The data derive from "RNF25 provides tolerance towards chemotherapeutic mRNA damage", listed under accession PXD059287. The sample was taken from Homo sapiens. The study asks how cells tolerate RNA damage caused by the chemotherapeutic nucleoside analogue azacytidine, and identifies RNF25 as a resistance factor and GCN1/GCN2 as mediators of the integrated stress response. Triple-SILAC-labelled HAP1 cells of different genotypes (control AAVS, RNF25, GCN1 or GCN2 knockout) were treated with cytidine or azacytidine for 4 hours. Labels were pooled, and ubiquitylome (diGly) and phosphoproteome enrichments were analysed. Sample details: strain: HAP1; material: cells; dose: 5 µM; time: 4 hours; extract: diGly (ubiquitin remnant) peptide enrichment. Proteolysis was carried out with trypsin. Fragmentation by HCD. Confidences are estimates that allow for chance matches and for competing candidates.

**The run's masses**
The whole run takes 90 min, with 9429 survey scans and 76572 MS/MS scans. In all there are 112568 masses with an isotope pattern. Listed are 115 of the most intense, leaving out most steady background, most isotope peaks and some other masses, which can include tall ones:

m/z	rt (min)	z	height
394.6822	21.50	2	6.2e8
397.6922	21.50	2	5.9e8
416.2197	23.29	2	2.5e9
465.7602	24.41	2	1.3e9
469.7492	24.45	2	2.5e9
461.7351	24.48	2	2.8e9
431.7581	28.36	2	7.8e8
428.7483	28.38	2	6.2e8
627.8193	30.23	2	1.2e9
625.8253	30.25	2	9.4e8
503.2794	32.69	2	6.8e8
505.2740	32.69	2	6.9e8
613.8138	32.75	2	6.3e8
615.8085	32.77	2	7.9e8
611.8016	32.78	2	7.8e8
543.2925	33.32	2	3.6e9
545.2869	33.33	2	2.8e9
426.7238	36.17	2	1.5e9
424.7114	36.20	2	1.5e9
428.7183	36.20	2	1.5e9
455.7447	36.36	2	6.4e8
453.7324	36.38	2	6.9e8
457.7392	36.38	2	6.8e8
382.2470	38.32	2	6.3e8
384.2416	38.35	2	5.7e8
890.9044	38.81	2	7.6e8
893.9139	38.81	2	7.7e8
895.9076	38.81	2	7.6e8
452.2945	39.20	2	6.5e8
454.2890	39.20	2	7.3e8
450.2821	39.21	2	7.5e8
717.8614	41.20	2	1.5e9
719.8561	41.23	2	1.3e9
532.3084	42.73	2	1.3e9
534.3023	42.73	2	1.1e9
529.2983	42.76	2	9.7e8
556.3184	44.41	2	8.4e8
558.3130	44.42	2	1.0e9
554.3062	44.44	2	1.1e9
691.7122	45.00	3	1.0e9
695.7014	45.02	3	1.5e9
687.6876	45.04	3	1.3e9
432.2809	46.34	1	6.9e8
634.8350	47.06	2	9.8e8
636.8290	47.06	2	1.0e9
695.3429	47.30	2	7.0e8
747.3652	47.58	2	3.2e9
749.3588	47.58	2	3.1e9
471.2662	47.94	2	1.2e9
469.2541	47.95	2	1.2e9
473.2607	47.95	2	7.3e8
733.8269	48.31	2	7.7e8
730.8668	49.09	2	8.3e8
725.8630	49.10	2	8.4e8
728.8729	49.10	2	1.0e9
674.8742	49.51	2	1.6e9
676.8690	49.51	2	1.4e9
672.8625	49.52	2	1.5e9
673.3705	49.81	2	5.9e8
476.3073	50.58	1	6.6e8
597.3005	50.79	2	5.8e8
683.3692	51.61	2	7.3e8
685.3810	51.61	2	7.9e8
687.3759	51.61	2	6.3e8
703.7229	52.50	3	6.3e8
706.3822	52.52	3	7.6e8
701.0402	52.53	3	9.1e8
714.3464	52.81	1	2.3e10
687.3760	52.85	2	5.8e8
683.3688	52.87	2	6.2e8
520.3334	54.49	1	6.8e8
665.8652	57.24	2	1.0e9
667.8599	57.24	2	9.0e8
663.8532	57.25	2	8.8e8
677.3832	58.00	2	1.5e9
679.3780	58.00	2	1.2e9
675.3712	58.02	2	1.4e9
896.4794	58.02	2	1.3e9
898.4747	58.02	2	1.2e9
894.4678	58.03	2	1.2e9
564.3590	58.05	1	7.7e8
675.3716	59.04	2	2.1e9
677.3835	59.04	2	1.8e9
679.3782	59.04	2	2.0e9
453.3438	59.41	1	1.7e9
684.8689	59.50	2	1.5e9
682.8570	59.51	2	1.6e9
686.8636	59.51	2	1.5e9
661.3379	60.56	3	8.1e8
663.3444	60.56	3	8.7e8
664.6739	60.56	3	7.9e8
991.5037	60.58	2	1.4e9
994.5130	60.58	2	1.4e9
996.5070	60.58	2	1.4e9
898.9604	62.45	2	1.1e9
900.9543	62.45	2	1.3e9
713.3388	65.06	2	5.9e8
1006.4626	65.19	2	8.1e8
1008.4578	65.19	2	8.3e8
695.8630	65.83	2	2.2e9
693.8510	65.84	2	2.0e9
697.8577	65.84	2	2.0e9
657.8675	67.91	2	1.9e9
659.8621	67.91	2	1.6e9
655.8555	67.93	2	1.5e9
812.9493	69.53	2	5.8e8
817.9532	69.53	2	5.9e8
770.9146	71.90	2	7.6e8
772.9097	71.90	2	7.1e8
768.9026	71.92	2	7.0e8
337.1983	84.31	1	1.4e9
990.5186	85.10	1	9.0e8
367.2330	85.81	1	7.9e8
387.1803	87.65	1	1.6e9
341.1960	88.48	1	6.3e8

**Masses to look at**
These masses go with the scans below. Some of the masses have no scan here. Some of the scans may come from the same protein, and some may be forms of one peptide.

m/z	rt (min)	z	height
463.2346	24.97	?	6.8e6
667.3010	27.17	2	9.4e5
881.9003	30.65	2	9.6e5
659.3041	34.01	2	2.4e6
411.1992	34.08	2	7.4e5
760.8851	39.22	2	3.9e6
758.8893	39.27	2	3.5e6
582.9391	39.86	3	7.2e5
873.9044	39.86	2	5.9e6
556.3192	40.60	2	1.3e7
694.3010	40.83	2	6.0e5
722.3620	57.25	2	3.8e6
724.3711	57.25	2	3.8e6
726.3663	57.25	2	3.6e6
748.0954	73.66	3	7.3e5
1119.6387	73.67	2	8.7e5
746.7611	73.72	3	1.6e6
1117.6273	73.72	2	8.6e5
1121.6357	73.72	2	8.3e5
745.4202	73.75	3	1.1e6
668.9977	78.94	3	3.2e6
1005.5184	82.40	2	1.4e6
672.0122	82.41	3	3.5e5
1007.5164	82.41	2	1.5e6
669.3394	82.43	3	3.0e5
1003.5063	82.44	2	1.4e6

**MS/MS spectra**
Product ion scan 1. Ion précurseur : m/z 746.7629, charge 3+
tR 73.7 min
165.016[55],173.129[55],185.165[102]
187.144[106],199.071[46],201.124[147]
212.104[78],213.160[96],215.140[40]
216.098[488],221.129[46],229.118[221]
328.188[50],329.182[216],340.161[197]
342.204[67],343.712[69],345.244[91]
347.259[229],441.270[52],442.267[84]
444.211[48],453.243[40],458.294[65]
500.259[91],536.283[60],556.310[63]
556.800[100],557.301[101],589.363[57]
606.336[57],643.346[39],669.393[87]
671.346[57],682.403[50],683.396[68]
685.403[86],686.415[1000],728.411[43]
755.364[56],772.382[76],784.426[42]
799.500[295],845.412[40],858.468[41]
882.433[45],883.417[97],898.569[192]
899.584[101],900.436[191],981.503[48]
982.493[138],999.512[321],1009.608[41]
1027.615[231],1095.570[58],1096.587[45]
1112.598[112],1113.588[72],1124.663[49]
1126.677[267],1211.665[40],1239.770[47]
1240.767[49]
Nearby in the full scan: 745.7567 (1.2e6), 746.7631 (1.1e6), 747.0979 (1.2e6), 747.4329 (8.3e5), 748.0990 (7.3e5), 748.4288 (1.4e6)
Fragment annotation: VI-CO internal at 185.165, b2-NH3 at 199.071, VE-CO internal at 201.124, PN internal at 212.104, VI internal at 213.160, b2 at 216.098, VE internal at 229.118, VEV internal at 328.188, b3 at 329.182, PNQ internal at 340.161, IVE internal at 342.204, y6++ at 343.712, y3 at 347.259, y8-NH3++ at 441.270, b4 at 442.267, LNSE internal at 444.211, y4-NH3 at 458.294, PNQPV internal at 536.283, b5 at 556.310, y5 at 589.363, b6 at 643.346, y6-NH3 at 669.393, y6 at 686.415, b7-NH3 at 755.364, b7 at 772.382, y7 at 799.500, b8-H2O at 882.433, b8-NH3 at 883.417, y8 at 898.569, b8 at 900.436, b9-H2O at 981.503, b9-NH3 at 982.493, b9 at 999.512, y9-H2O at 1009.608, y9 at 1027.615, b10-NH3 at 1095.570, b10 at 1112.598, y10 at 1126.677, b11 at 1211.665, y11 at 1239.770, y11 13C at 1240.767
First choice: TNILNSEQVIVEVLPNQPVK(+4)
Posterior probability: 99%
Protein: Structural maintenance of chromosomes flexible hinge domain-containing protein 1 (SMCHD1, A6NHR9)

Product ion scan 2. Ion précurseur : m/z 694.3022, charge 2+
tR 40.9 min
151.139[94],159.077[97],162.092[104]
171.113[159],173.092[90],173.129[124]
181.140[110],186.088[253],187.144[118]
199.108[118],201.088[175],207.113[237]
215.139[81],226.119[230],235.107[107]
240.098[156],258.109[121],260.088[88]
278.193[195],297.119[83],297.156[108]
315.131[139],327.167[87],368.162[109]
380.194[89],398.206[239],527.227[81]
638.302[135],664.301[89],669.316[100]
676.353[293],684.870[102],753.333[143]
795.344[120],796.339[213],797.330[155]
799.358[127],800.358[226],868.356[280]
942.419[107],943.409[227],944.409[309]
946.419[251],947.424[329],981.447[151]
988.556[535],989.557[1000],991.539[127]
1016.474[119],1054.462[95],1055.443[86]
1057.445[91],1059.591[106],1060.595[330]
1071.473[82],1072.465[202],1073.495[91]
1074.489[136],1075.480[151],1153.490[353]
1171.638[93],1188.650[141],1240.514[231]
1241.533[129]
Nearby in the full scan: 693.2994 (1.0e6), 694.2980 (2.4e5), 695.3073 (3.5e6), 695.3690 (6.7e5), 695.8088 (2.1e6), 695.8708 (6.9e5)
Fragment annotation: y1 at 181.140, a2 at 207.113, b2 at 235.107, y5-H2O++ at 368.162, y4 at 638.302, y5 at 753.333, y6 at 868.356, y7 at 981.447, y9 at 1153.490, y10 at 1240.514
First choice: FSGDLDDQTC[+125.0477]R[+6.0201]
Posterior probability: 90%
Protein: Lupus La protein (SSB, P05455)

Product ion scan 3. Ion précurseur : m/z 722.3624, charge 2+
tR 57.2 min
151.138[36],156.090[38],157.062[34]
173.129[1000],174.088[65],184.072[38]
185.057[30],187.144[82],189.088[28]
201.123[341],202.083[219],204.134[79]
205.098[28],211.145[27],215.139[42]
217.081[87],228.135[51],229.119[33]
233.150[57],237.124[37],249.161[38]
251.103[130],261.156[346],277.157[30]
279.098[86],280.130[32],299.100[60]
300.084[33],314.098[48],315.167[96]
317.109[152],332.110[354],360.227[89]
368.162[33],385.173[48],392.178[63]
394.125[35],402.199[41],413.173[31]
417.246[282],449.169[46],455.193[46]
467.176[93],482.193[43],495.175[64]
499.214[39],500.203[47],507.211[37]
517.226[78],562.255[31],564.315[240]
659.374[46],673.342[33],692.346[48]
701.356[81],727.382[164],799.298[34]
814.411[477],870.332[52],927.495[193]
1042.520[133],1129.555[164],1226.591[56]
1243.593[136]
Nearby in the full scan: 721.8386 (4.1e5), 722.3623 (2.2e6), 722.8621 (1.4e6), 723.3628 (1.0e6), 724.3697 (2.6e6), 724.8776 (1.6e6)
Fragment annotation: a2 at 173.129, NS-CO internal at 174.088, NS-H2O internal at 184.072, b2 at 201.123, NS internal at 202.083, y2 at 204.134, FG internal at 205.098, LN internal at 228.135, DI internal at 229.119, SY internal at 251.103, y3 at 261.156, NSD-H2O internal at 299.100, b3 at 315.167, NSD internal at 317.109, y4 at 360.227, YFG internal at 368.162, b4-NH3 at 385.173, b4 at 402.199, y5 at 417.246, SYFG internal at 455.193, b5-H2O at 499.214, b5-NH3 at 500.203, b5 at 517.226, y6 at 564.315, y7 at 727.382, y8 at 814.411, y9 at 927.495, y10 at 1042.520, y11 at 1129.555, y12 at 1243.593
First choice: SLNSDISYFGVGGK
Posterior probability: 99%
Protein: Structural maintenance of chromosomes flexible hinge domain-containing protein 1 (SMCHD1, A6NHR9)

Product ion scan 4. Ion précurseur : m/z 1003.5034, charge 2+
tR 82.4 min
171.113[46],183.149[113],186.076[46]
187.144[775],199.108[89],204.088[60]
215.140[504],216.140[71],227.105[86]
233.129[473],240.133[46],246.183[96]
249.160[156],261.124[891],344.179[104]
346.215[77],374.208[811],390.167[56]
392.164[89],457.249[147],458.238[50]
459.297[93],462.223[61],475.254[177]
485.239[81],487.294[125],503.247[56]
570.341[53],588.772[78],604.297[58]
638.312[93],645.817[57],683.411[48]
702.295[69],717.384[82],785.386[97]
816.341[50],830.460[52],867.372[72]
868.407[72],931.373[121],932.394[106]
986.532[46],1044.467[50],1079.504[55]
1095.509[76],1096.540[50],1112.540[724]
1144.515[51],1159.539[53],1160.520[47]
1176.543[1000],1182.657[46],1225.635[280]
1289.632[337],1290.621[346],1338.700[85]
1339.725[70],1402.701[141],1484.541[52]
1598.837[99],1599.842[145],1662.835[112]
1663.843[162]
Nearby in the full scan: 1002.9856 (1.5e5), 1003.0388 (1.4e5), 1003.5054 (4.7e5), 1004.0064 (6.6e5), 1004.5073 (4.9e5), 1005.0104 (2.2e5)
Fragment annotation: a2 at 187.144, b2 at 215.140, y2 at 246.183, b3 at 344.179, PYI internal at 374.208, EPY internal at 390.167, PFM(ox) internal at 392.164, y4-H2O at 457.249, y4 at 475.254, PYIL internal at 487.294, LEPY internal at 503.247, y9++ at 588.772, b5 at 604.297, y5 at 638.312, PFM(ox)FY internal at 702.295, b6 at 717.384, y6 at 785.386, PFM(ox)FYN internal at 816.341, b7 at 830.460, y8 at 1079.504, y9-CH4SO at 1112.540, y9 at 1176.543, y10-CH4SO at 1225.635, y10 at 1289.632, y11 at 1402.701, y13-CH4SO at 1598.837, y13-CH4SO 13C at 1599.842, y13 at 1662.835, y13 13C at 1663.843
First choice: TLEPYILPFM(ox)FYNDVK
Posterior probability: 99%
Protein: Structural maintenance of chromosomes flexible hinge domain-containing protein 1 (SMCHD1, A6NHR9)

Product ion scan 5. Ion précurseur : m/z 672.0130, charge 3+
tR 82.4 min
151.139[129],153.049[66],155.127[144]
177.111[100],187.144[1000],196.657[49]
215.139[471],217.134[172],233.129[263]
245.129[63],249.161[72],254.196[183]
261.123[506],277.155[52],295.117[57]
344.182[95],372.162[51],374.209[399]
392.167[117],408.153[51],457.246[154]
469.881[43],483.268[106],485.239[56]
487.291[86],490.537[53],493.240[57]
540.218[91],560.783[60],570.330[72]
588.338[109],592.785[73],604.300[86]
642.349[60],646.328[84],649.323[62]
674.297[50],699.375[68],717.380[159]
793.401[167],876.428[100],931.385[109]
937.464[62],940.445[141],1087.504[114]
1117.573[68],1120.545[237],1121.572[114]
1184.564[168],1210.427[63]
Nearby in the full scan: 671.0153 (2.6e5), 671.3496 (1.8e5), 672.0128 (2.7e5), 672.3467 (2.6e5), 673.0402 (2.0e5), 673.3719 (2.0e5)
Relative to scan 4, this peptide measures about 8.02 Da heavier. The peaks in common include that scan's b2, b3, b5 and b6. Moved by the same mass: that scan's y4 to 483.268, y5 to 646.328, y6 to 793.401, y8 to 1087.504, y9 to 1184.564.
Fragment annotation: y1 at 155.127, a2 at 187.144, b2 at 215.139, PF-CO internal at 217.134, y4-H2O++ at 233.129, PF internal at 245.129, YI-CO internal at 249.161, y2 at 254.196, PY internal at 261.123, YI internal at 277.155, b3 at 344.182, PYI internal at 374.209, PFM(ox) internal at 392.167, y4 at 483.268, PYIL internal at 487.291, y9-CH4SO++ at 560.783, y9++ at 592.785, b5 at 604.300, y5 at 646.328, y10++ at 649.323, b6-H2O at 699.375, b6 at 717.380, y6 at 793.401, y7 at 940.445, y8 at 1087.504, y9 at 1184.564
First choice: TLEPYILPFM(ox)FYNDVK(+8)
Posterior probability: 99%
Protein: Structural maintenance of chromosomes flexible hinge domain-containing protein 1 (SMCHD1, A6NHR9)

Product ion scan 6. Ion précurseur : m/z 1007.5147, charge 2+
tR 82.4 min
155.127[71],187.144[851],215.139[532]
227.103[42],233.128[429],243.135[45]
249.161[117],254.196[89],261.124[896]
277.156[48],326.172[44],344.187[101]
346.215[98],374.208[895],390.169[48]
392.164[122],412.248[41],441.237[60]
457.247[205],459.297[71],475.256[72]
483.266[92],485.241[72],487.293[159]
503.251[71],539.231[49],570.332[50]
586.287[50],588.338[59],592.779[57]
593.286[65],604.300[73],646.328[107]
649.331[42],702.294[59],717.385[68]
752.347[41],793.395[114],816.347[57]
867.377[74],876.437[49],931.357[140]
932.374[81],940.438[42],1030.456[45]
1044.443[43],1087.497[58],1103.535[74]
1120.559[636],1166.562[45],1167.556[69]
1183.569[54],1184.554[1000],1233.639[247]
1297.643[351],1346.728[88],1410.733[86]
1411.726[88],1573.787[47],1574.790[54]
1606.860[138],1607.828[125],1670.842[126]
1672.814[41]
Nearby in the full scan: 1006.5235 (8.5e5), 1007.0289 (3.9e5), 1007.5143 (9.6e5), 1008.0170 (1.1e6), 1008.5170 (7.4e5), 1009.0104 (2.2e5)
The same neutral mass as scan 5, at another charge and at about the same time. Recurring here: that scan's y4, y5, y6, y7, y8, y9, y9++ and y10++.
Fragment annotation: y1 at 155.127, a2 at 187.144, b2 at 215.139, EP internal at 227.103, PY-CO internal at 233.128, LE internal at 243.135, YI-CO internal at 249.161, y2 at 254.196, PY internal at 261.124, YI internal at 277.156, b3-H2O at 326.172, b3 at 344.187, PYI internal at 374.208, EPY internal at 390.169, PFM(ox) internal at 392.164, b4 at 441.237, y4 at 483.266, PYIL internal at 487.293, LEPY internal at 503.251, PFM(ox)F internal at 539.231, b5-H2O at 586.287, y9++ at 592.779, y9++ 13C at 593.286, b5 at 604.300, y5 at 646.328, y10++ at 649.331, PFM(ox)FY internal at 702.294, b6 at 717.385, y6 at 793.395, y7-CH4SO at 876.437, y7 at 940.438, y8 at 1087.497, y9-CH4SO at 1120.559, y9-H2O at 1166.562, y9 at 1184.554, y10-CH4SO at 1233.639, y10 at 1297.643, y11-CH4SO at 1346.728, y11 at 1410.733, y11 13C at 1411.726, y12 at 1573.787, y12 13C at 1574.790, y13 at 1670.842
First choice: TLEPYILPFM(ox)FYNDVK(+8)
Posterior probability: 99%
Protein: Structural maintenance of chromosomes flexible hinge domain-containing protein 1 (SMCHD1, A6NHR9)

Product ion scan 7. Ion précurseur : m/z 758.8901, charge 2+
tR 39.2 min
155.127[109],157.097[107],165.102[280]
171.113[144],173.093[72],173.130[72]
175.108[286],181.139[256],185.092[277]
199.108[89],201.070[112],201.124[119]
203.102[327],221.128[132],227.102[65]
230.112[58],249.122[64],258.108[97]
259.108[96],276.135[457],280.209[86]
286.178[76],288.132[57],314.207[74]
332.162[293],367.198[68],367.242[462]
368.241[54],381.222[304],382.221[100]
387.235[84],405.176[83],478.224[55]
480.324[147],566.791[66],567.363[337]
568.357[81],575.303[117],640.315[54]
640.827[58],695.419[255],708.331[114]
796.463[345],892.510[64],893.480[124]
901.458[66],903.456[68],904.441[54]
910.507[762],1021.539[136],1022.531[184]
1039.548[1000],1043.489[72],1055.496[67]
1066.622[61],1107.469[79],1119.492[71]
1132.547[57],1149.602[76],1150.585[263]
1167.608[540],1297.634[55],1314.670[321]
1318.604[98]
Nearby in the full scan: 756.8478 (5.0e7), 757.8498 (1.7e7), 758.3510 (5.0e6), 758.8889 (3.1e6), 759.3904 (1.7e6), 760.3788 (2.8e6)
Fragment annotation: SI-CO internal at 173.130, a2 at 175.108, y1 at 181.139, b2-H2O at 185.092, SI internal at 201.124, b2 at 203.102, TF-CO internal at 221.128, TQ internal at 230.112, TF internal at 249.122, QE internal at 258.108, FQ internal at 276.135, y2 at 280.209, b3-H2O at 332.162, y3 at 367.242, FQE internal at 405.176, b4 at 478.224, y4 at 480.324, y5 at 567.363, y10-H2O++ at 575.303, y6 at 695.419, y7 at 796.463, y8-H2O at 892.510, y8-NH3 at 893.480, y8 at 910.507, y9-H2O at 1021.539, y9-NH3 at 1022.531, y9 at 1039.548, b10-H2O at 1132.547, y10-H2O at 1149.602, y10-NH3 at 1150.585, y10 at 1167.608, y11-NH3 at 1297.634, y11 at 1314.670
First choice: TTFQENTQSISVR(+6)
Posterior probability: 99%
Protein: Structural maintenance of chromosomes flexible hinge domain-containing protein 1 (SMCHD1, A6NHR9)

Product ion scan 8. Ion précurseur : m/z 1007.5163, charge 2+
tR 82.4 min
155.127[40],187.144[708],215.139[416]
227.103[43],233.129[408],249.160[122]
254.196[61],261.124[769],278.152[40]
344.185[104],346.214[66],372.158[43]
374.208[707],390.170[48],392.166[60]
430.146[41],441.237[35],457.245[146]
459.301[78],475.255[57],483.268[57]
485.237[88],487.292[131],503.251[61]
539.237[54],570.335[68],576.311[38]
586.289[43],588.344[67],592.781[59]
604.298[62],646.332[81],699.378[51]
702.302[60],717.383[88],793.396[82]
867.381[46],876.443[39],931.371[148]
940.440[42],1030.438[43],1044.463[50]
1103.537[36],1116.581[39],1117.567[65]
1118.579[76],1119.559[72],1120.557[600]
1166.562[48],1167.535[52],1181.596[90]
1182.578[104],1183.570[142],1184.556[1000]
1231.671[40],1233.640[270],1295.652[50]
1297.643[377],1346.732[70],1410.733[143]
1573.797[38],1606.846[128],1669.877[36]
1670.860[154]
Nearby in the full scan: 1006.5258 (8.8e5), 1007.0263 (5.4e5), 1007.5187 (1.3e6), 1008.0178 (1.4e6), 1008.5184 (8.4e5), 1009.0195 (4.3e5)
The same neutral mass as scan 5, at another charge and at about the same time. Shared peaks include that scan's y1, y2, y4, y5, y6, y7, y9 and y9++.
Fragment annotation: y1 at 155.127, a2 at 187.144, b2 at 215.139, EP internal at 227.103, PY-CO internal at 233.129, y2 at 254.196, PY internal at 261.124, b3 at 344.185, EPY-H2O internal at 372.158, PYI internal at 374.208, EPY internal at 390.170, PFM(ox) internal at 392.166, b4 at 441.237, y4 at 483.268, PYIL internal at 487.292, LEPY internal at 503.251, PFM(ox)F internal at 539.237, b5-H2O at 586.289, y9++ at 592.781, b5 at 604.298, y5 at 646.332, b6-H2O at 699.378, PFM(ox)FY internal at 702.302, b6 at 717.383, y6 at 793.396, y7-CH4SO at 876.443, y7 at 940.440, y9-CH4SO at 1120.557, y9-H2O at 1166.562, y9-NH3 at 1167.535, y9 at 1184.556, y10-CH4SO at 1233.640, y10 at 1297.643, y11-CH4SO at 1346.732, y11 at 1410.733, y12 at 1573.797, y13-CH4SO at 1606.846, y13 at 1670.860
First choice: TLEPYILPFM(ox)FYNDVK(+8)
Posterior probability: 99%
Protein: Structural maintenance of chromosomes flexible hinge domain-containing protein 1 (SMCHD1, A6NHR9)

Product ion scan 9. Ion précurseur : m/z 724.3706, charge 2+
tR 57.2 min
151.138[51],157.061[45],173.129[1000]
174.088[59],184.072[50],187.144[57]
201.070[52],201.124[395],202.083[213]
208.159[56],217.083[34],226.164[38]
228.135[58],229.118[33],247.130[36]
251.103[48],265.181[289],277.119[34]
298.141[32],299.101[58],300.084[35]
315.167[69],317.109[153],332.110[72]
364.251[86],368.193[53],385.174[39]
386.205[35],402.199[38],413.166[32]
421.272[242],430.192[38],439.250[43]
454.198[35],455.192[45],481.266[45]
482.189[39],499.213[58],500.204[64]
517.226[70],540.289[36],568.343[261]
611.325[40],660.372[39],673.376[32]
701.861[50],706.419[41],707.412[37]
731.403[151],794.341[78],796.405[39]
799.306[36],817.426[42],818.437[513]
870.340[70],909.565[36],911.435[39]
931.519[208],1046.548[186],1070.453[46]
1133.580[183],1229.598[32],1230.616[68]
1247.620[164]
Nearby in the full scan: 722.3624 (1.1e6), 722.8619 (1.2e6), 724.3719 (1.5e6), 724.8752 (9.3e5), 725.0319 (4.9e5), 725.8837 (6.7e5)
Relative to scan 3, the neutral mass is about 4.02 Da heavier. Recurring here: scan 3's b2, b3, b4 and b5. Moved by the same mass: that scan's y4 to 364.251, y5 to 421.272, y6 to 568.343, y7 to 731.403, y8 to 818.437.
Fragment annotation: y1 at 151.138, a2 at 173.129, NS-CO internal at 174.088, NS-H2O internal at 184.072, b2 at 201.124, NS internal at 202.083, y2 at 208.159, LN internal at 228.135, DI internal at 229.118, SY internal at 251.103, y3 at 265.181, b3-NH3 at 298.141, NSD-H2O internal at 299.101, b3 at 315.167, NSD internal at 317.109, y4 at 364.251, b4-NH3 at 385.174, b4 at 402.199, y5 at 421.272, LNSD internal at 430.192, SYFG internal at 455.192, b5-H2O at 499.213, b5-NH3 at 500.204, b5 at 517.226, y6 at 568.343, y7 at 731.403, y8 at 818.437, y9 at 931.519, y10 at 1046.548, y11 at 1133.580, y12 at 1247.620
First choice: SLNSDISYFGVGGK(+4)
Posterior probability: 99%
Protein: Structural maintenance of chromosomes flexible hinge domain-containing protein 1 (SMCHD1, A6NHR9)

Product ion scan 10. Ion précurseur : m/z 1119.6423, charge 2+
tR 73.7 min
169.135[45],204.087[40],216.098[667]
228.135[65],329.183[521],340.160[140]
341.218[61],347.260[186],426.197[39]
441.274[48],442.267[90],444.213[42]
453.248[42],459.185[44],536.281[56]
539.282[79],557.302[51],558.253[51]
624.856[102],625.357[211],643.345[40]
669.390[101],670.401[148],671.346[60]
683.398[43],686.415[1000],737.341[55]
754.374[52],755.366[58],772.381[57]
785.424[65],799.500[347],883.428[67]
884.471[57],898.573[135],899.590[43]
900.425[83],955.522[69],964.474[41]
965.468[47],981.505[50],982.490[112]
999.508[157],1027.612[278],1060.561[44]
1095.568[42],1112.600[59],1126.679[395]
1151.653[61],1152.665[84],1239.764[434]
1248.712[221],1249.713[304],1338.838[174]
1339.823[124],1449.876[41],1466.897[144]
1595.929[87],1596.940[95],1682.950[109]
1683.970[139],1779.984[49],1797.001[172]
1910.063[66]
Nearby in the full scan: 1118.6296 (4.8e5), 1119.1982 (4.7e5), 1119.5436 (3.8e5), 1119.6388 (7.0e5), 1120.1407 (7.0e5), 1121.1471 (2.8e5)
The same neutral mass as scan 1, in a different charge state and at about the same time. The peaks in common include scan 1's b10, y3, y6, y7, y8, y9, y10 and y11.
Fragment annotation: b2 at 216.098, NI internal at 228.135, b3 at 329.183, PNQ internal at 340.160, NIL internal at 341.218, y3 at 347.260, VIVE internal at 441.274, b4 at 442.267, LNSE internal at 444.213, LPNQ internal at 453.248, NSEQ internal at 459.185, PNQPV internal at 536.281, b5-NH3 at 539.282, b6 at 643.345, y6-NH3 at 669.390, y6 at 686.415, b7-H2O at 754.374, b7-NH3 at 755.366, b7 at 772.381, y7 at 799.500, b8-NH3 at 883.428, y8 at 898.573, b9-H2O at 981.505, b9-NH3 at 982.490, b9 at 999.508, y9 at 1027.612, b10-NH3 at 1095.568, b10 at 1112.600, y10 at 1126.679, y11 at 1239.764, y12 at 1338.838, y13-NH3 at 1449.876, y13 at 1466.897, y14 at 1595.929, y14 13C at 1596.940, y15 at 1682.950, y16-NH3 at 1779.984, y16 at 1797.001, y17 at 1910.063
First choice: TNILNSEQVIVEVLPNQPVK(+4)
Posterior probability: 99%
Protein: Structural maintenance of chromosomes flexible hinge domain-containing protein 1 (SMCHD1, A6NHR9)

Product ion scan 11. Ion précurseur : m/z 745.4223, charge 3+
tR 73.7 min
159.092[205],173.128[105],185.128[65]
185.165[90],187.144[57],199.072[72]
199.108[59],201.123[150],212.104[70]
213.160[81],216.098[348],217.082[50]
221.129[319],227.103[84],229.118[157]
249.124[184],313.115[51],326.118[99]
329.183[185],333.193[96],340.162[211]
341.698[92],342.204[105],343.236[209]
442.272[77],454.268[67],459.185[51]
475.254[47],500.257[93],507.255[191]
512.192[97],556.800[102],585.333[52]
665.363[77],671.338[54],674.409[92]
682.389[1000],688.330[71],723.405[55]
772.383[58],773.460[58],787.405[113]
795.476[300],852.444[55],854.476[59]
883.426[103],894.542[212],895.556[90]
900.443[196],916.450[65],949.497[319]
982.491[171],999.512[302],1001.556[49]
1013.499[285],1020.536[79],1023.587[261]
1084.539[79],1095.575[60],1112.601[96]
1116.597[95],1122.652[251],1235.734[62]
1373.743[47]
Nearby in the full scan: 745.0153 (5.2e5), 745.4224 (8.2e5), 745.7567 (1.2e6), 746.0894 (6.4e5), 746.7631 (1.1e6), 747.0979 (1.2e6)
Against scan 1, this peptide measures about 4.02 Da lighter. Recurring here: scan 1's b2, b3, b7, b8, b9 and b10. Moved by the same mass, divided by the ion's charge: that scan's y3 to 343.236, y5 to 585.333, y6 to 682.389, y6++ to 341.698, y7 to 795.476.
Fragment annotation: VI-CO internal at 185.165, b2-NH3 at 199.072, VE-CO internal at 201.123, PN internal at 212.104, VI internal at 213.160, b2 at 216.098, SE internal at 217.082, VE internal at 229.118, b3 at 329.183, PNQ internal at 340.162, y6++ at 341.698, IVE internal at 342.204, y3 at 343.236, y4-NH3 at 454.268, NSEQ internal at 459.185, y5 at 585.333, y6-NH3 at 665.363, y6 at 682.389, b7 at 772.383, y7 at 795.476, y8 at 894.542, b8 at 900.443, b9-NH3 at 982.491, b9 at 999.512, y18-NH3++ at 1001.556, y9 at 1023.587, b10-NH3 at 1095.575, b10 at 1112.601, y10 at 1122.652, y11 at 1235.734
First choice: TNILNSEQVIVEVLPNQPVK
Posterior probability: 99%
Protein: Structural maintenance of chromosomes flexible hinge domain-containing protein 1 (SMCHD1, A6NHR9)

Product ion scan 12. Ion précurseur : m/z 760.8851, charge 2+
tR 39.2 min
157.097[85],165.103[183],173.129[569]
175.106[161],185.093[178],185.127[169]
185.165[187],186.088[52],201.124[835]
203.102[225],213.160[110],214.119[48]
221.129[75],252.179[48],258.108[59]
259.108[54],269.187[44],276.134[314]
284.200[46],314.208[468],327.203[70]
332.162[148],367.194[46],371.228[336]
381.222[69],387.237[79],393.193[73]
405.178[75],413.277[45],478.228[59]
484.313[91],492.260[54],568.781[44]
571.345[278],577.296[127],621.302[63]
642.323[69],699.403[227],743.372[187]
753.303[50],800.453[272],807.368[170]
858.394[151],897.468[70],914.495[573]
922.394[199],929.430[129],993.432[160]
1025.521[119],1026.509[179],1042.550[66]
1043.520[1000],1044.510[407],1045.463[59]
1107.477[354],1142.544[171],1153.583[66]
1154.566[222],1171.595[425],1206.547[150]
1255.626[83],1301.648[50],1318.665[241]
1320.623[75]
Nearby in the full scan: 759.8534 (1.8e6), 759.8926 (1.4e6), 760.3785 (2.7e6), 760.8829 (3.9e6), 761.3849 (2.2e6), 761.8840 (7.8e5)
Compared with scan 7, the neutral mass is about 3.99 Da heavier. The peaks in common include scan 7's b2 and b4. Shifted by that mass: that scan's y1 to 185.127, y2 to 284.200, y3 to 371.228, y4 to 484.313, y5 to 571.345.
Fragment annotation: SI-CO internal at 173.129, a2 at 175.106, b2-H2O at 185.093, y1 at 185.127, SI internal at 201.124, b2 at 203.102, QE internal at 258.108, FQ internal at 276.134, y2 at 284.200, b3-H2O at 332.162, y3 at 371.228, FQE internal at 405.178, b4 at 478.228, y4 at 484.313, y5 at 571.345, y10-H2O++ at 577.296, y6 at 699.403, y7 at 800.453, y8-NH3 at 897.468, y8 at 914.495, y9-H2O at 1025.521, y9-NH3 at 1026.509, y10-H2O at 1153.583, y10-NH3 at 1154.566, y10 at 1171.595, y11-NH3 at 1301.648, y11 at 1318.665
First choice: TTFQENTQSISVR(+10)
Posterior probability: 99%
Protein: Structural maintenance of chromosomes flexible hinge domain-containing protein 1 (SMCHD1, A6NHR9)

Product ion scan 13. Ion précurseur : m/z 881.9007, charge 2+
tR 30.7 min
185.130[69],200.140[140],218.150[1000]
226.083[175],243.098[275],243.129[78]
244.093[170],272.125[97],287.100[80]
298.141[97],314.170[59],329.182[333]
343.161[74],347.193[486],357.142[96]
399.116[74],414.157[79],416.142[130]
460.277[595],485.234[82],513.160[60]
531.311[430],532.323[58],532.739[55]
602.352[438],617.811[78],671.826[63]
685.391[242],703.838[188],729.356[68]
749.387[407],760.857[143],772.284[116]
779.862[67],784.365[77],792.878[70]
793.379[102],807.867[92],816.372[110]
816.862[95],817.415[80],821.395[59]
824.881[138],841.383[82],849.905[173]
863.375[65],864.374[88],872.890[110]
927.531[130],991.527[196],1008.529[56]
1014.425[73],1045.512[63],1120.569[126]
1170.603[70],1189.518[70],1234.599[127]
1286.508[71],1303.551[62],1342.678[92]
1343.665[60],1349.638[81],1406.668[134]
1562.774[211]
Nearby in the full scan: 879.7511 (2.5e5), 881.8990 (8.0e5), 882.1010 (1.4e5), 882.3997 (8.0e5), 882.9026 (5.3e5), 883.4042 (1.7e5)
Fragment annotation: AL internal at 185.130, y2-H2O at 200.140, y2 at 218.150, EN-H2O internal at 226.083, b2 at 243.098, EN internal at 244.093, NGD internal at 287.100, ALE internal at 314.170, y3-H2O at 329.182, y3 at 347.193, b3 at 357.142, b4 at 414.157, ENGD internal at 416.142, y4 at 460.277, y5 at 531.311, y6 at 602.352, y10++ at 617.811, y7-CH4SO at 685.391, y12++ at 703.838, y7 at 749.387, y13++ at 760.857, b7 at 772.284, y14-H2O++ at 816.372, y14-NH3++ at 816.862, parent-CH4SO++ at 849.905, parent-H2O++ at 872.890, y8-CH4SO at 927.531, y8 at 991.527, b8 at 1014.425, y9 at 1120.569, y10 at 1234.599, b11-NH3 at 1286.508, y11 at 1349.638, y12 at 1406.668
First choice: (ac)-AENGDNEK(gg)M(ox)AALEAK
Posterior probability: 99%
Protein: Lupus La protein (SSB, P05455)

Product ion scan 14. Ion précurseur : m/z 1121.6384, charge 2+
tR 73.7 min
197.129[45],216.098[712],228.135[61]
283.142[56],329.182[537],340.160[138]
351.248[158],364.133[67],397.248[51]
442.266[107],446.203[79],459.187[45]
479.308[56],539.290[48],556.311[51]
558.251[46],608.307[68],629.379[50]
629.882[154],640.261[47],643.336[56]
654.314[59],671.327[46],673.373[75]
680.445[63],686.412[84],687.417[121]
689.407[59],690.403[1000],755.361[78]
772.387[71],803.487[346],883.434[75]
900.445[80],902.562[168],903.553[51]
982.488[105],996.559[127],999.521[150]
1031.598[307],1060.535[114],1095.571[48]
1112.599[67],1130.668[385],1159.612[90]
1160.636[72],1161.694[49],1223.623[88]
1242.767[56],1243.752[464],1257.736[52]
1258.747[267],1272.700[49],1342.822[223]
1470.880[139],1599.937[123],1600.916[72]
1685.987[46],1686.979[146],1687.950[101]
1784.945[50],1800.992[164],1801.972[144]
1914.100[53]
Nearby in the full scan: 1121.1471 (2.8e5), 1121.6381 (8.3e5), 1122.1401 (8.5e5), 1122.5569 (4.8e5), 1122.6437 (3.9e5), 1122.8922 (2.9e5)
Relative to scan 11, this peptide measures about 8.02 Da heavier. Shared peaks include that scan's b2, b3, b7, b8, b9 and b10. Moved by the same mass: that scan's y3 to 351.248, y6 to 690.403, y7 to 803.487, y8 to 902.562, y9 to 1031.598.
Fragment annotation: PV internal at 197.129, b2 at 216.098, NI internal at 228.135, b3 at 329.182, PNQ internal at 340.160, y3 at 351.248, b4 at 442.266, NSEQ internal at 459.187, y4 at 479.308, b5-NH3 at 539.290, b5 at 556.311, b6 at 643.336, y6-NH3 at 673.373, y6 at 690.403, b7-NH3 at 755.361, b7 at 772.387, y7 at 803.487, b8 at 900.445, y8 at 902.562, b9-NH3 at 982.488, b9 at 999.521, y9 at 1031.598, b10-NH3 at 1095.571, b10 at 1112.599, y10 at 1130.668, y11 at 1243.752, y12 at 1342.822, y13 at 1470.880, y14 at 1599.937, y16 at 1800.992, y17 at 1914.100
First choice: TNILNSEQVIVEVLPNQPVK(+8)
Posterior probability: 99%
Protein: Structural maintenance of chromosomes flexible hinge domain-containing protein 1 (SMCHD1, A6NHR9)

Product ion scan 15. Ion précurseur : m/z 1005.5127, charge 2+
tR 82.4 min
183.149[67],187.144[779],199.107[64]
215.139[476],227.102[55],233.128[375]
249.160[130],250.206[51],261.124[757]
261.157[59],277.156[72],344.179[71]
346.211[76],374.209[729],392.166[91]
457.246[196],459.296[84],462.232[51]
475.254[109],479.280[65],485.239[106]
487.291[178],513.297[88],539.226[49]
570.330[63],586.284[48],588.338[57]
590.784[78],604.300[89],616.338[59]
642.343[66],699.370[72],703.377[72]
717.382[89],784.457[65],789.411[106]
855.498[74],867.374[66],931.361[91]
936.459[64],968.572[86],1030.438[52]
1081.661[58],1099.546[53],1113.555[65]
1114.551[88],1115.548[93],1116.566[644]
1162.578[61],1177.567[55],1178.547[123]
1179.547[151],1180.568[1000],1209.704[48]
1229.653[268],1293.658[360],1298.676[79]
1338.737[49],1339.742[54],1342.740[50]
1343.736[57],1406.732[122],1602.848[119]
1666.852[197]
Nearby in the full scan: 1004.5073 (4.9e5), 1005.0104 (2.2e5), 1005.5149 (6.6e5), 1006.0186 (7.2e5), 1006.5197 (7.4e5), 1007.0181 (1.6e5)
Compared with scan 4, the neutral mass is about 4.02 Da heavier. Shared peaks include scan 4's b2, b3, b5 and b6. Moved by the same mass: that scan's y2 to 250.206, y4 to 479.280, y5 to 642.343, y6 to 789.411, y9 to 1180.568.
Fragment annotation: a2 at 187.144, b2 at 215.139, y2 at 250.206, b3 at 344.179, PYI internal at 374.209, PFM(ox) internal at 392.166, y4 at 479.280, PYIL internal at 487.291, b5-H2O at 586.284, y9++ at 590.784, b5 at 604.300, y5 at 642.343, b6-H2O at 699.370, b6 at 717.382, y6 at 789.411, y7 at 936.459, y9-CH4SO at 1116.566, y9 at 1180.568, y10-CH4SO at 1229.653, y10 at 1293.658, y11-CH4SO at 1342.740, y11-CH4SO 13C at 1343.736, y11 at 1406.732, y13-CH4SO at 1602.848, y13 at 1666.852
First choice: TLEPYILPFM(ox)FYNDVK(+4)
Posterior probability: 99%
Protein: Structural maintenance of chromosomes flexible hinge domain-containing protein 1 (SMCHD1, A6NHR9)

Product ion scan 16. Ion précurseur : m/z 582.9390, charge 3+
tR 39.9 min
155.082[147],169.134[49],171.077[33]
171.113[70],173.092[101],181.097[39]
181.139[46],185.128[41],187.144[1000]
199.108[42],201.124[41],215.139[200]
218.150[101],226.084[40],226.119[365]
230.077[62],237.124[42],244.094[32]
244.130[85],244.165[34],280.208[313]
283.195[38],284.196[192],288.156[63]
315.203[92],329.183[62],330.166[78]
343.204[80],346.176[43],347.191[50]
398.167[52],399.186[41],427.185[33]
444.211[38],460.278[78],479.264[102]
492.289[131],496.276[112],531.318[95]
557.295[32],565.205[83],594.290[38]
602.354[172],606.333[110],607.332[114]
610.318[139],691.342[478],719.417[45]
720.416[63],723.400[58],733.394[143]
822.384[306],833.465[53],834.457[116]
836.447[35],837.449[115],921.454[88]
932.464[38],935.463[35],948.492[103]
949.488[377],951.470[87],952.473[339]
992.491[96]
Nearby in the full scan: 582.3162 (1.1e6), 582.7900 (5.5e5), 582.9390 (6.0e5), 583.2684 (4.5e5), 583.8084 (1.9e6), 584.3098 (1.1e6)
Relative to scan 13, the neutral mass is about 15.99 Da lighter. Recurring here: scan 13's y2, y3, y4, y5 and y6. Moved by the same mass: scan 13's y7 to 733.394.
Fragment annotation: y2-NH3 at 201.124, y2 at 218.150, y3-H2O at 329.183, y3-NH3 at 330.166, y3 at 347.191, y4 at 460.278, y8-H2O++ at 479.264, y5 at 531.318, y6 at 602.354, y7 at 733.394
First choice: (ac)-AENGDNEK(gg)MAALEAK
Posterior probability: 90%
Protein: Lupus La protein (SSB, P05455)
Likely also present: ATAVMPDGQFK (2+), giving b2 at 173.092, b3 at 244.130, y5 at 594.290, y6 at 691.342, y7 at 822.384, y8 at 921.454, y9 at 992.491

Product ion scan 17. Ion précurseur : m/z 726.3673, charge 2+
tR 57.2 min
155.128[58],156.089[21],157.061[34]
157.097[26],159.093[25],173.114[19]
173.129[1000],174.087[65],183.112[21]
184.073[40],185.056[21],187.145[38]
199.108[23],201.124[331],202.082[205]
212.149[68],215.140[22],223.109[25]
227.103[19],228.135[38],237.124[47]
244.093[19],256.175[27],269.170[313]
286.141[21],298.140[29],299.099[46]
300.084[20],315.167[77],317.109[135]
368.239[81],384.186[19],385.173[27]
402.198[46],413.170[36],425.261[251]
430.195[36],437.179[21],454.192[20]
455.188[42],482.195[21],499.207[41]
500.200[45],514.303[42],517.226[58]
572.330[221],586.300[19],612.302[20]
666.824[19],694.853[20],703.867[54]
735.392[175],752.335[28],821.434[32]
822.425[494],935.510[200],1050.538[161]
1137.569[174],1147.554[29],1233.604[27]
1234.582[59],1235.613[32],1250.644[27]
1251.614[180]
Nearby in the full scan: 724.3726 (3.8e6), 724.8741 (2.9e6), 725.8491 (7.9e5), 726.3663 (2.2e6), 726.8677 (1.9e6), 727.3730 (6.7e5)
Compared with scan 3, this peptide measures about 8.01 Da heavier. Recurring here: that scan's b2, b3, b4 and b5. Moved by the same mass: that scan's y2 to 212.149, y3 to 269.170, y4 to 368.239, y5 to 425.261, y6 to 572.330.
Fragment annotation: y1 at 155.128, GV internal at 157.097, a2 at 173.129, NS-CO internal at 174.087, b2-H2O at 183.112, NS-H2O internal at 184.073, b2 at 201.124, NS internal at 202.082, y2 at 212.149, LN internal at 228.135, y3 at 269.170, b3-NH3 at 298.140, NSD-H2O internal at 299.099, b3 at 315.167, NSD internal at 317.109, y4 at 368.239, b4-H2O at 384.186, b4-NH3 at 385.173, b4 at 402.198, y5 at 425.261, LNSD internal at 430.195, b5-NH3 at 500.200, b5 at 517.226, y6 at 572.330, b6-H2O at 612.302, y7 at 735.392, y8 at 822.425, y9 at 935.510, y10 at 1050.538, y11 at 1137.569, y12-H2O at 1233.604, y12-NH3 at 1234.582, y12 at 1251.614
First choice: SLNSDISYFGVGGK(+8)
Posterior probability: 99%
Protein: Structural maintenance of chromosomes flexible hinge domain-containing protein 1 (SMCHD1, A6NHR9)

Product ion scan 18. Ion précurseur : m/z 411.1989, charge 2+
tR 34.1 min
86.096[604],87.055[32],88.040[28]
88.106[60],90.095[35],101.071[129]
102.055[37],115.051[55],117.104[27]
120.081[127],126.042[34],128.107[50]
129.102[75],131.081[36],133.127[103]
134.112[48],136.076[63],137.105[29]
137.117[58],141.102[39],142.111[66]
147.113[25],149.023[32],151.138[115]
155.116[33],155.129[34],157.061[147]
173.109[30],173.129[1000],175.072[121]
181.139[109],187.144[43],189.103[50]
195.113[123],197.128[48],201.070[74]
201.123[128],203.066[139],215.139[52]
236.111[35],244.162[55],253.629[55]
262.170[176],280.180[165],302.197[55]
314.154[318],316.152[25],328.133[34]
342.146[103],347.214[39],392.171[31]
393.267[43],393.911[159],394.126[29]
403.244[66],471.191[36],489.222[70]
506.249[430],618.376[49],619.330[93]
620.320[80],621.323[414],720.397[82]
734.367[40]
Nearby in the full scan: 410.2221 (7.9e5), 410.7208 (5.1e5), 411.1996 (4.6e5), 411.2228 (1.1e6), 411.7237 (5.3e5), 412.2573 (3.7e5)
Fragment annotation: -
First choice: unassigned

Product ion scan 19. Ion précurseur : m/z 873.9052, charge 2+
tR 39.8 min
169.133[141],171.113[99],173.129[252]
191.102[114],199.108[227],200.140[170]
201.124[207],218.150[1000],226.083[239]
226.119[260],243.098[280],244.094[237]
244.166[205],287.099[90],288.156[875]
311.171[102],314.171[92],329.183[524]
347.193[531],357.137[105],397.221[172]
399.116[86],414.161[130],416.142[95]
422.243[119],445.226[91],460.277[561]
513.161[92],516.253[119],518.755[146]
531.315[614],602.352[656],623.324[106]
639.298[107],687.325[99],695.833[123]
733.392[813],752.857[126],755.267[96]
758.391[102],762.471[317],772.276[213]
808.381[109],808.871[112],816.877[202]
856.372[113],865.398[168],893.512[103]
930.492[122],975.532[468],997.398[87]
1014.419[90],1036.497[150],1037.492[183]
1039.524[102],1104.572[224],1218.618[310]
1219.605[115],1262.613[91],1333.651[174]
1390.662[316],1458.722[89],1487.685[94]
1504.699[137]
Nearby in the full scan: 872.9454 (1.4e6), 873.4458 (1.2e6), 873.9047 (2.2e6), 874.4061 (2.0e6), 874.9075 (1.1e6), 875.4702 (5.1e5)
The same neutral mass as scan 16, at another charge and at about the same time. Recurring here: that scan's y2, y3, y4, y5, y6 and y7.
Fragment annotation: y2-H2O at 200.140, y2-NH3 at 201.124, y2 at 218.150, EN-H2O internal at 226.083, b2 at 243.098, EN internal at 244.094, NGD internal at 287.099, ALE internal at 314.171, y3-H2O at 329.183, y3 at 347.193, b3 at 357.137, b4 at 414.161, ENGD internal at 416.142, K(gg)MA internal at 445.226, y4 at 460.277, y5 at 531.315, y6 at 602.352, y12-NH3++ at 687.325, y12++ at 695.833, y7 at 733.392, y13++ at 752.857, b7 at 772.276, y14-H2O++ at 808.381, y14-NH3++ at 808.871, parent-NH3++ at 865.398, y8 at 975.532, b8 at 1014.419, y9 at 1104.572, y10 at 1218.618, y11 at 1333.651, y12 at 1390.662, y13-NH3 at 1487.685, y13 at 1504.699
First choice: (ac)-AENGDNEK(gg)MAALEAK
Posterior probability: 99%
Protein: Lupus La protein (SSB, P05455)

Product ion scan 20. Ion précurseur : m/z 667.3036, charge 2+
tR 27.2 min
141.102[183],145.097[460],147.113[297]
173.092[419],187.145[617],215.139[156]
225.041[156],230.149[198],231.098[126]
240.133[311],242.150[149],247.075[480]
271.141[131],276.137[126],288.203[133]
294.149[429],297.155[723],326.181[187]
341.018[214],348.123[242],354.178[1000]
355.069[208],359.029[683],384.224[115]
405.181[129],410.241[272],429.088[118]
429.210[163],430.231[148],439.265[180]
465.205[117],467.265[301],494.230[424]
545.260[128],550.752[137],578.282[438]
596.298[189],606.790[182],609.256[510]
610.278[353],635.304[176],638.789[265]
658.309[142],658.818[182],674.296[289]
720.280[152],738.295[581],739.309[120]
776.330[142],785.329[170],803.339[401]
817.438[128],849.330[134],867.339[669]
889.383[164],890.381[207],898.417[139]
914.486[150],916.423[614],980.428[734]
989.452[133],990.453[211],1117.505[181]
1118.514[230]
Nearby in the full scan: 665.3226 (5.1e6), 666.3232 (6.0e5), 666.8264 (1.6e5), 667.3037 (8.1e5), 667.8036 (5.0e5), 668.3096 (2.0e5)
Fragment annotation: y1 at 147.113, y2-CH4SO at 230.149, y2-H2O at 276.137, y2 at 294.149, a2 at 326.181, AEM(ox) internal at 348.123, b2 at 354.178, y3-H2O at 405.181, y4-CH4SO at 430.231, a3 at 439.265, b3 at 467.265, y4 at 494.230, y5-CH4SO at 545.260, b4 at 596.298, y5 at 609.256, parent-CH4SO++ at 635.304, y6-CH4SO at 674.296, y6-H2O at 720.280, y6 at 738.295, y7-CH4SO at 803.339, y7-H2O at 849.330, y7 at 867.339, y8-CH4SO at 916.423, y8 at 980.428
First choice: (pyro)-QK(gg)LEEDAEM(ox)K
Posterior probability: 99%
Protein: Lupus La protein (SSB, P05455)

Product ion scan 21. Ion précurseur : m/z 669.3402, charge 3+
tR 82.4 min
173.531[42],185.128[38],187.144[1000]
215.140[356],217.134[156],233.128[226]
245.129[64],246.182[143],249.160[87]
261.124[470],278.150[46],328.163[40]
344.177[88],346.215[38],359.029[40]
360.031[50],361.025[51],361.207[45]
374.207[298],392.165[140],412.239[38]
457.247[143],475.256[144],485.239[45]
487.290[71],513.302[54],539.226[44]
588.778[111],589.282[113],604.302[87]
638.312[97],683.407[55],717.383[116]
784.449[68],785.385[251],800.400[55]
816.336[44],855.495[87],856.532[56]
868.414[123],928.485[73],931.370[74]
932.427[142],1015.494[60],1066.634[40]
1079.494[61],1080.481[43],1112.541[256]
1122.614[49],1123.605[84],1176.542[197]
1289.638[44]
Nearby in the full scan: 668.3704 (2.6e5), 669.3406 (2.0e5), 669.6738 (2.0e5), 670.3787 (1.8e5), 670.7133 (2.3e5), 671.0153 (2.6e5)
The same neutral mass as scan 4, in a different charge state and at about the same time. Recurring here: that scan's y2, y4, y5, y6, y8, y9, y9++ and y10.
Fragment annotation: a2 at 187.144, b2 at 215.140, PF-CO internal at 217.134, PY-CO internal at 233.128, PF internal at 245.129, y2 at 246.182, PY internal at 261.124, b3 at 344.177, y3 at 361.207, PYI internal at 374.207, PFM(ox) internal at 392.165, y4-H2O at 457.247, y4 at 475.256, PYIL internal at 487.290, y9++ at 588.778, y9++ 13C at 589.282, b5 at 604.302, y5 at 638.312, b6 at 717.383, y6 at 785.385, y7 at 932.427, y8-CH4SO at 1015.494, y8 at 1079.494, y9-CH4SO at 1112.541, y9 at 1176.542, y10 at 1289.638
First choice: TLEPYILPFM(ox)FYNDVK
Posterior probability: 99%
Protein: Structural maintenance of chromosomes flexible hinge domain-containing protein 1 (SMCHD1, A6NHR9)

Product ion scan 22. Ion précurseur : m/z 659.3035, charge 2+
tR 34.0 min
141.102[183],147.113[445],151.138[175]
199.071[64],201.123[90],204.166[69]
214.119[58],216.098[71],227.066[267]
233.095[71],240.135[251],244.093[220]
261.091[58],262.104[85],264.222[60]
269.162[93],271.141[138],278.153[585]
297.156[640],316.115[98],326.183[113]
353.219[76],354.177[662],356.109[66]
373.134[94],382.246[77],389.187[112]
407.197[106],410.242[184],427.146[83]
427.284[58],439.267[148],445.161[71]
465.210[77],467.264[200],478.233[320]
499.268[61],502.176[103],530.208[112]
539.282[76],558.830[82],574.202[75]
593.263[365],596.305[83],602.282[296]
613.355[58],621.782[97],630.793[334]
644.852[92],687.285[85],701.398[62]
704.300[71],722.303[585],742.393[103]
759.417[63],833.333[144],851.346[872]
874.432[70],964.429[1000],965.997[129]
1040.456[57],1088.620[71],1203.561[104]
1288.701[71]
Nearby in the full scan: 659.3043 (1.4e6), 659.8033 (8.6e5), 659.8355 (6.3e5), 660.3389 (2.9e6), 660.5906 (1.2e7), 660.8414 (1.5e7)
Compared with scan 20, the neutral mass is about 16.00 Da lighter. Recurring here: scan 20's b2, b3, b4 and y1. Moved by the same mass: that scan's y2 to 278.153, y4 to 478.233, y5 to 593.263, y6 to 722.303, y7 to 851.346.
Fragment annotation: y1 at 147.113, EM-CO internal at 233.095, EM internal at 261.091, y2 at 278.153, EDA internal at 316.115, a2 at 326.183, b2 at 354.177, y3-H2O at 389.187, y3 at 407.197, a3 at 439.267, b3 at 467.264, y4 at 478.233, y5 at 593.263, b4 at 596.305, y6 at 722.303, y7-H2O at 833.333, y7 at 851.346, y8 at 964.429, b8 at 1040.456
First choice: (pyro)-QK(gg)LEEDAEMK
Posterior probability: 99%
Protein: Lupus La protein (SSB, P05455)

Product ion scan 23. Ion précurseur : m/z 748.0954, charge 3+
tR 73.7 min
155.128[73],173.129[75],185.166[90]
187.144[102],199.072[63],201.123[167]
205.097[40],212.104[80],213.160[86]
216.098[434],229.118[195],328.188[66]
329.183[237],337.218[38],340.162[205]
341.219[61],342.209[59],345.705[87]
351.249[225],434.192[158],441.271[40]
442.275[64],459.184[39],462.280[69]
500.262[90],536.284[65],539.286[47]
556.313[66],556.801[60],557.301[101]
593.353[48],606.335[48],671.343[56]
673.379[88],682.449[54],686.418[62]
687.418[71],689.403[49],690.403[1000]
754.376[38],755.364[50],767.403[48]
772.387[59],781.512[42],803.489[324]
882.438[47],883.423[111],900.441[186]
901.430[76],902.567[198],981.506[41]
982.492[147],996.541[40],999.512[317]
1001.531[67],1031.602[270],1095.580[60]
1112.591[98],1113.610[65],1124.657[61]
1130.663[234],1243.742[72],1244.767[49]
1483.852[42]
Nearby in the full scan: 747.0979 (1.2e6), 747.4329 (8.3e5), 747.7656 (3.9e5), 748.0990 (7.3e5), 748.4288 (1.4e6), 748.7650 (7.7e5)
The same neutral mass as scan 14, at another charge and at about the same time. Recurring here: scan 14's b10, y3, y6, y7, y8, y9, y10 and y11.
Fragment annotation: y1 at 155.128, VI-CO internal at 185.166, b2-NH3 at 199.072, VE-CO internal at 201.123, PN internal at 212.104, VI internal at 213.160, b2 at 216.098, VE internal at 229.118, VEV internal at 328.188, b3 at 329.183, PNQ internal at 340.162, NIL internal at 341.219, y6++ at 345.705, y3 at 351.249, VIVE internal at 441.271, NSEQ internal at 459.184, y4-NH3 at 462.280, PNQPV internal at 536.284, b5-NH3 at 539.286, b5 at 556.313, y5 at 593.353, y6-NH3 at 673.379, y6 at 690.403, b7-H2O at 754.376, b7-NH3 at 755.364, b7 at 772.387, y7 at 803.489, b8-H2O at 882.438, b8-NH3 at 883.423, b8 at 900.441, y8 at 902.567, b9-H2O at 981.506, b9-NH3 at 982.492, b9 at 999.512, y9 at 1031.602, b10-NH3 at 1095.580, b10 at 1112.591, y10 at 1130.663, y11 at 1243.742
First choice: TNILNSEQVIVEVLPNQPVK(+8)
Posterior probability: 99%
Protein: Structural maintenance of chromosomes flexible hinge domain-containing protein 1 (SMCHD1, A6NHR9)

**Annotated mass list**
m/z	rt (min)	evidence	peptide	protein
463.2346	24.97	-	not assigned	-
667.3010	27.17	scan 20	(pyro)-QK(gg)LEEDAEM(ox)K	SSB
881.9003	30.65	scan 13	(ac)-AENGDNEK(gg)M(ox)AALEAK	SSB
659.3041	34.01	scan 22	(pyro)-QK(gg)LEEDAEMK	SSB
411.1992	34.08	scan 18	not assigned	-
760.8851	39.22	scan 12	TTFQENTQSISVR(+10)	SMCHD1
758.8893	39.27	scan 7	TTFQENTQSISVR(+6)	SMCHD1
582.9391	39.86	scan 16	(ac)-AENGDNEK(gg)MAALEAK	SSB
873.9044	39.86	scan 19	(ac)-AENGDNEK(gg)MAALEAK	SSB
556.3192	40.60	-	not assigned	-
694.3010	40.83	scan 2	FSGDLDDQTC[+125.0477]R[+6.0201]	SSB
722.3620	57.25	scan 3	SLNSDISYFGVGGK	SMCHD1
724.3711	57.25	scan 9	SLNSDISYFGVGGK(+4)	SMCHD1
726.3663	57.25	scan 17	SLNSDISYFGVGGK(+8)	SMCHD1
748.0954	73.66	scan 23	TNILNSEQVIVEVLPNQPVK(+8)	SMCHD1
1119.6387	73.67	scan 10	TNILNSEQVIVEVLPNQPVK(+4)	SMCHD1
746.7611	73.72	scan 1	TNILNSEQVIVEVLPNQPVK(+4)	SMCHD1
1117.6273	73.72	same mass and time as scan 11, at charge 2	TNILNSEQVIVEVLPNQPVK	SMCHD1
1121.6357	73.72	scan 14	TNILNSEQVIVEVLPNQPVK(+8)	SMCHD1
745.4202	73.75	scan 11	TNILNSEQVIVEVLPNQPVK	SMCHD1
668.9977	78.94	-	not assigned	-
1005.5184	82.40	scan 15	TLEPYILPFM(ox)FYNDVK(+4)	SMCHD1
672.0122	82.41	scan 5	TLEPYILPFM(ox)FYNDVK(+8)	SMCHD1
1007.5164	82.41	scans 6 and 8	TLEPYILPFM(ox)FYNDVK(+8)	SMCHD1
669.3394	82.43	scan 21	TLEPYILPFM(ox)FYNDVK	SMCHD1
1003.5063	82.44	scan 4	TLEPYILPFM(ox)FYNDVK	SMCHD1

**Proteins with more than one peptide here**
- Scans 1, 3, 4, 5, 6, 7, 8, 9, 10, 11, 12, 14, 15, 17, 21 and 23: 4 peptides of Structural maintenance of chromosomes flexible hinge domain-containing protein 1 (SMCHD1, A6NHR9). These scans cover residues 227-240, 1208-1220, 1471-1490 and 1603-1618 of its 2005 residues.
- Scans 2, 13, 16, 19, 20 and 22: 3 peptides of Lupus La protein (SSB, P05455). These scans cover residues 2-16, 215-224 and 236-246 of its 408 residues.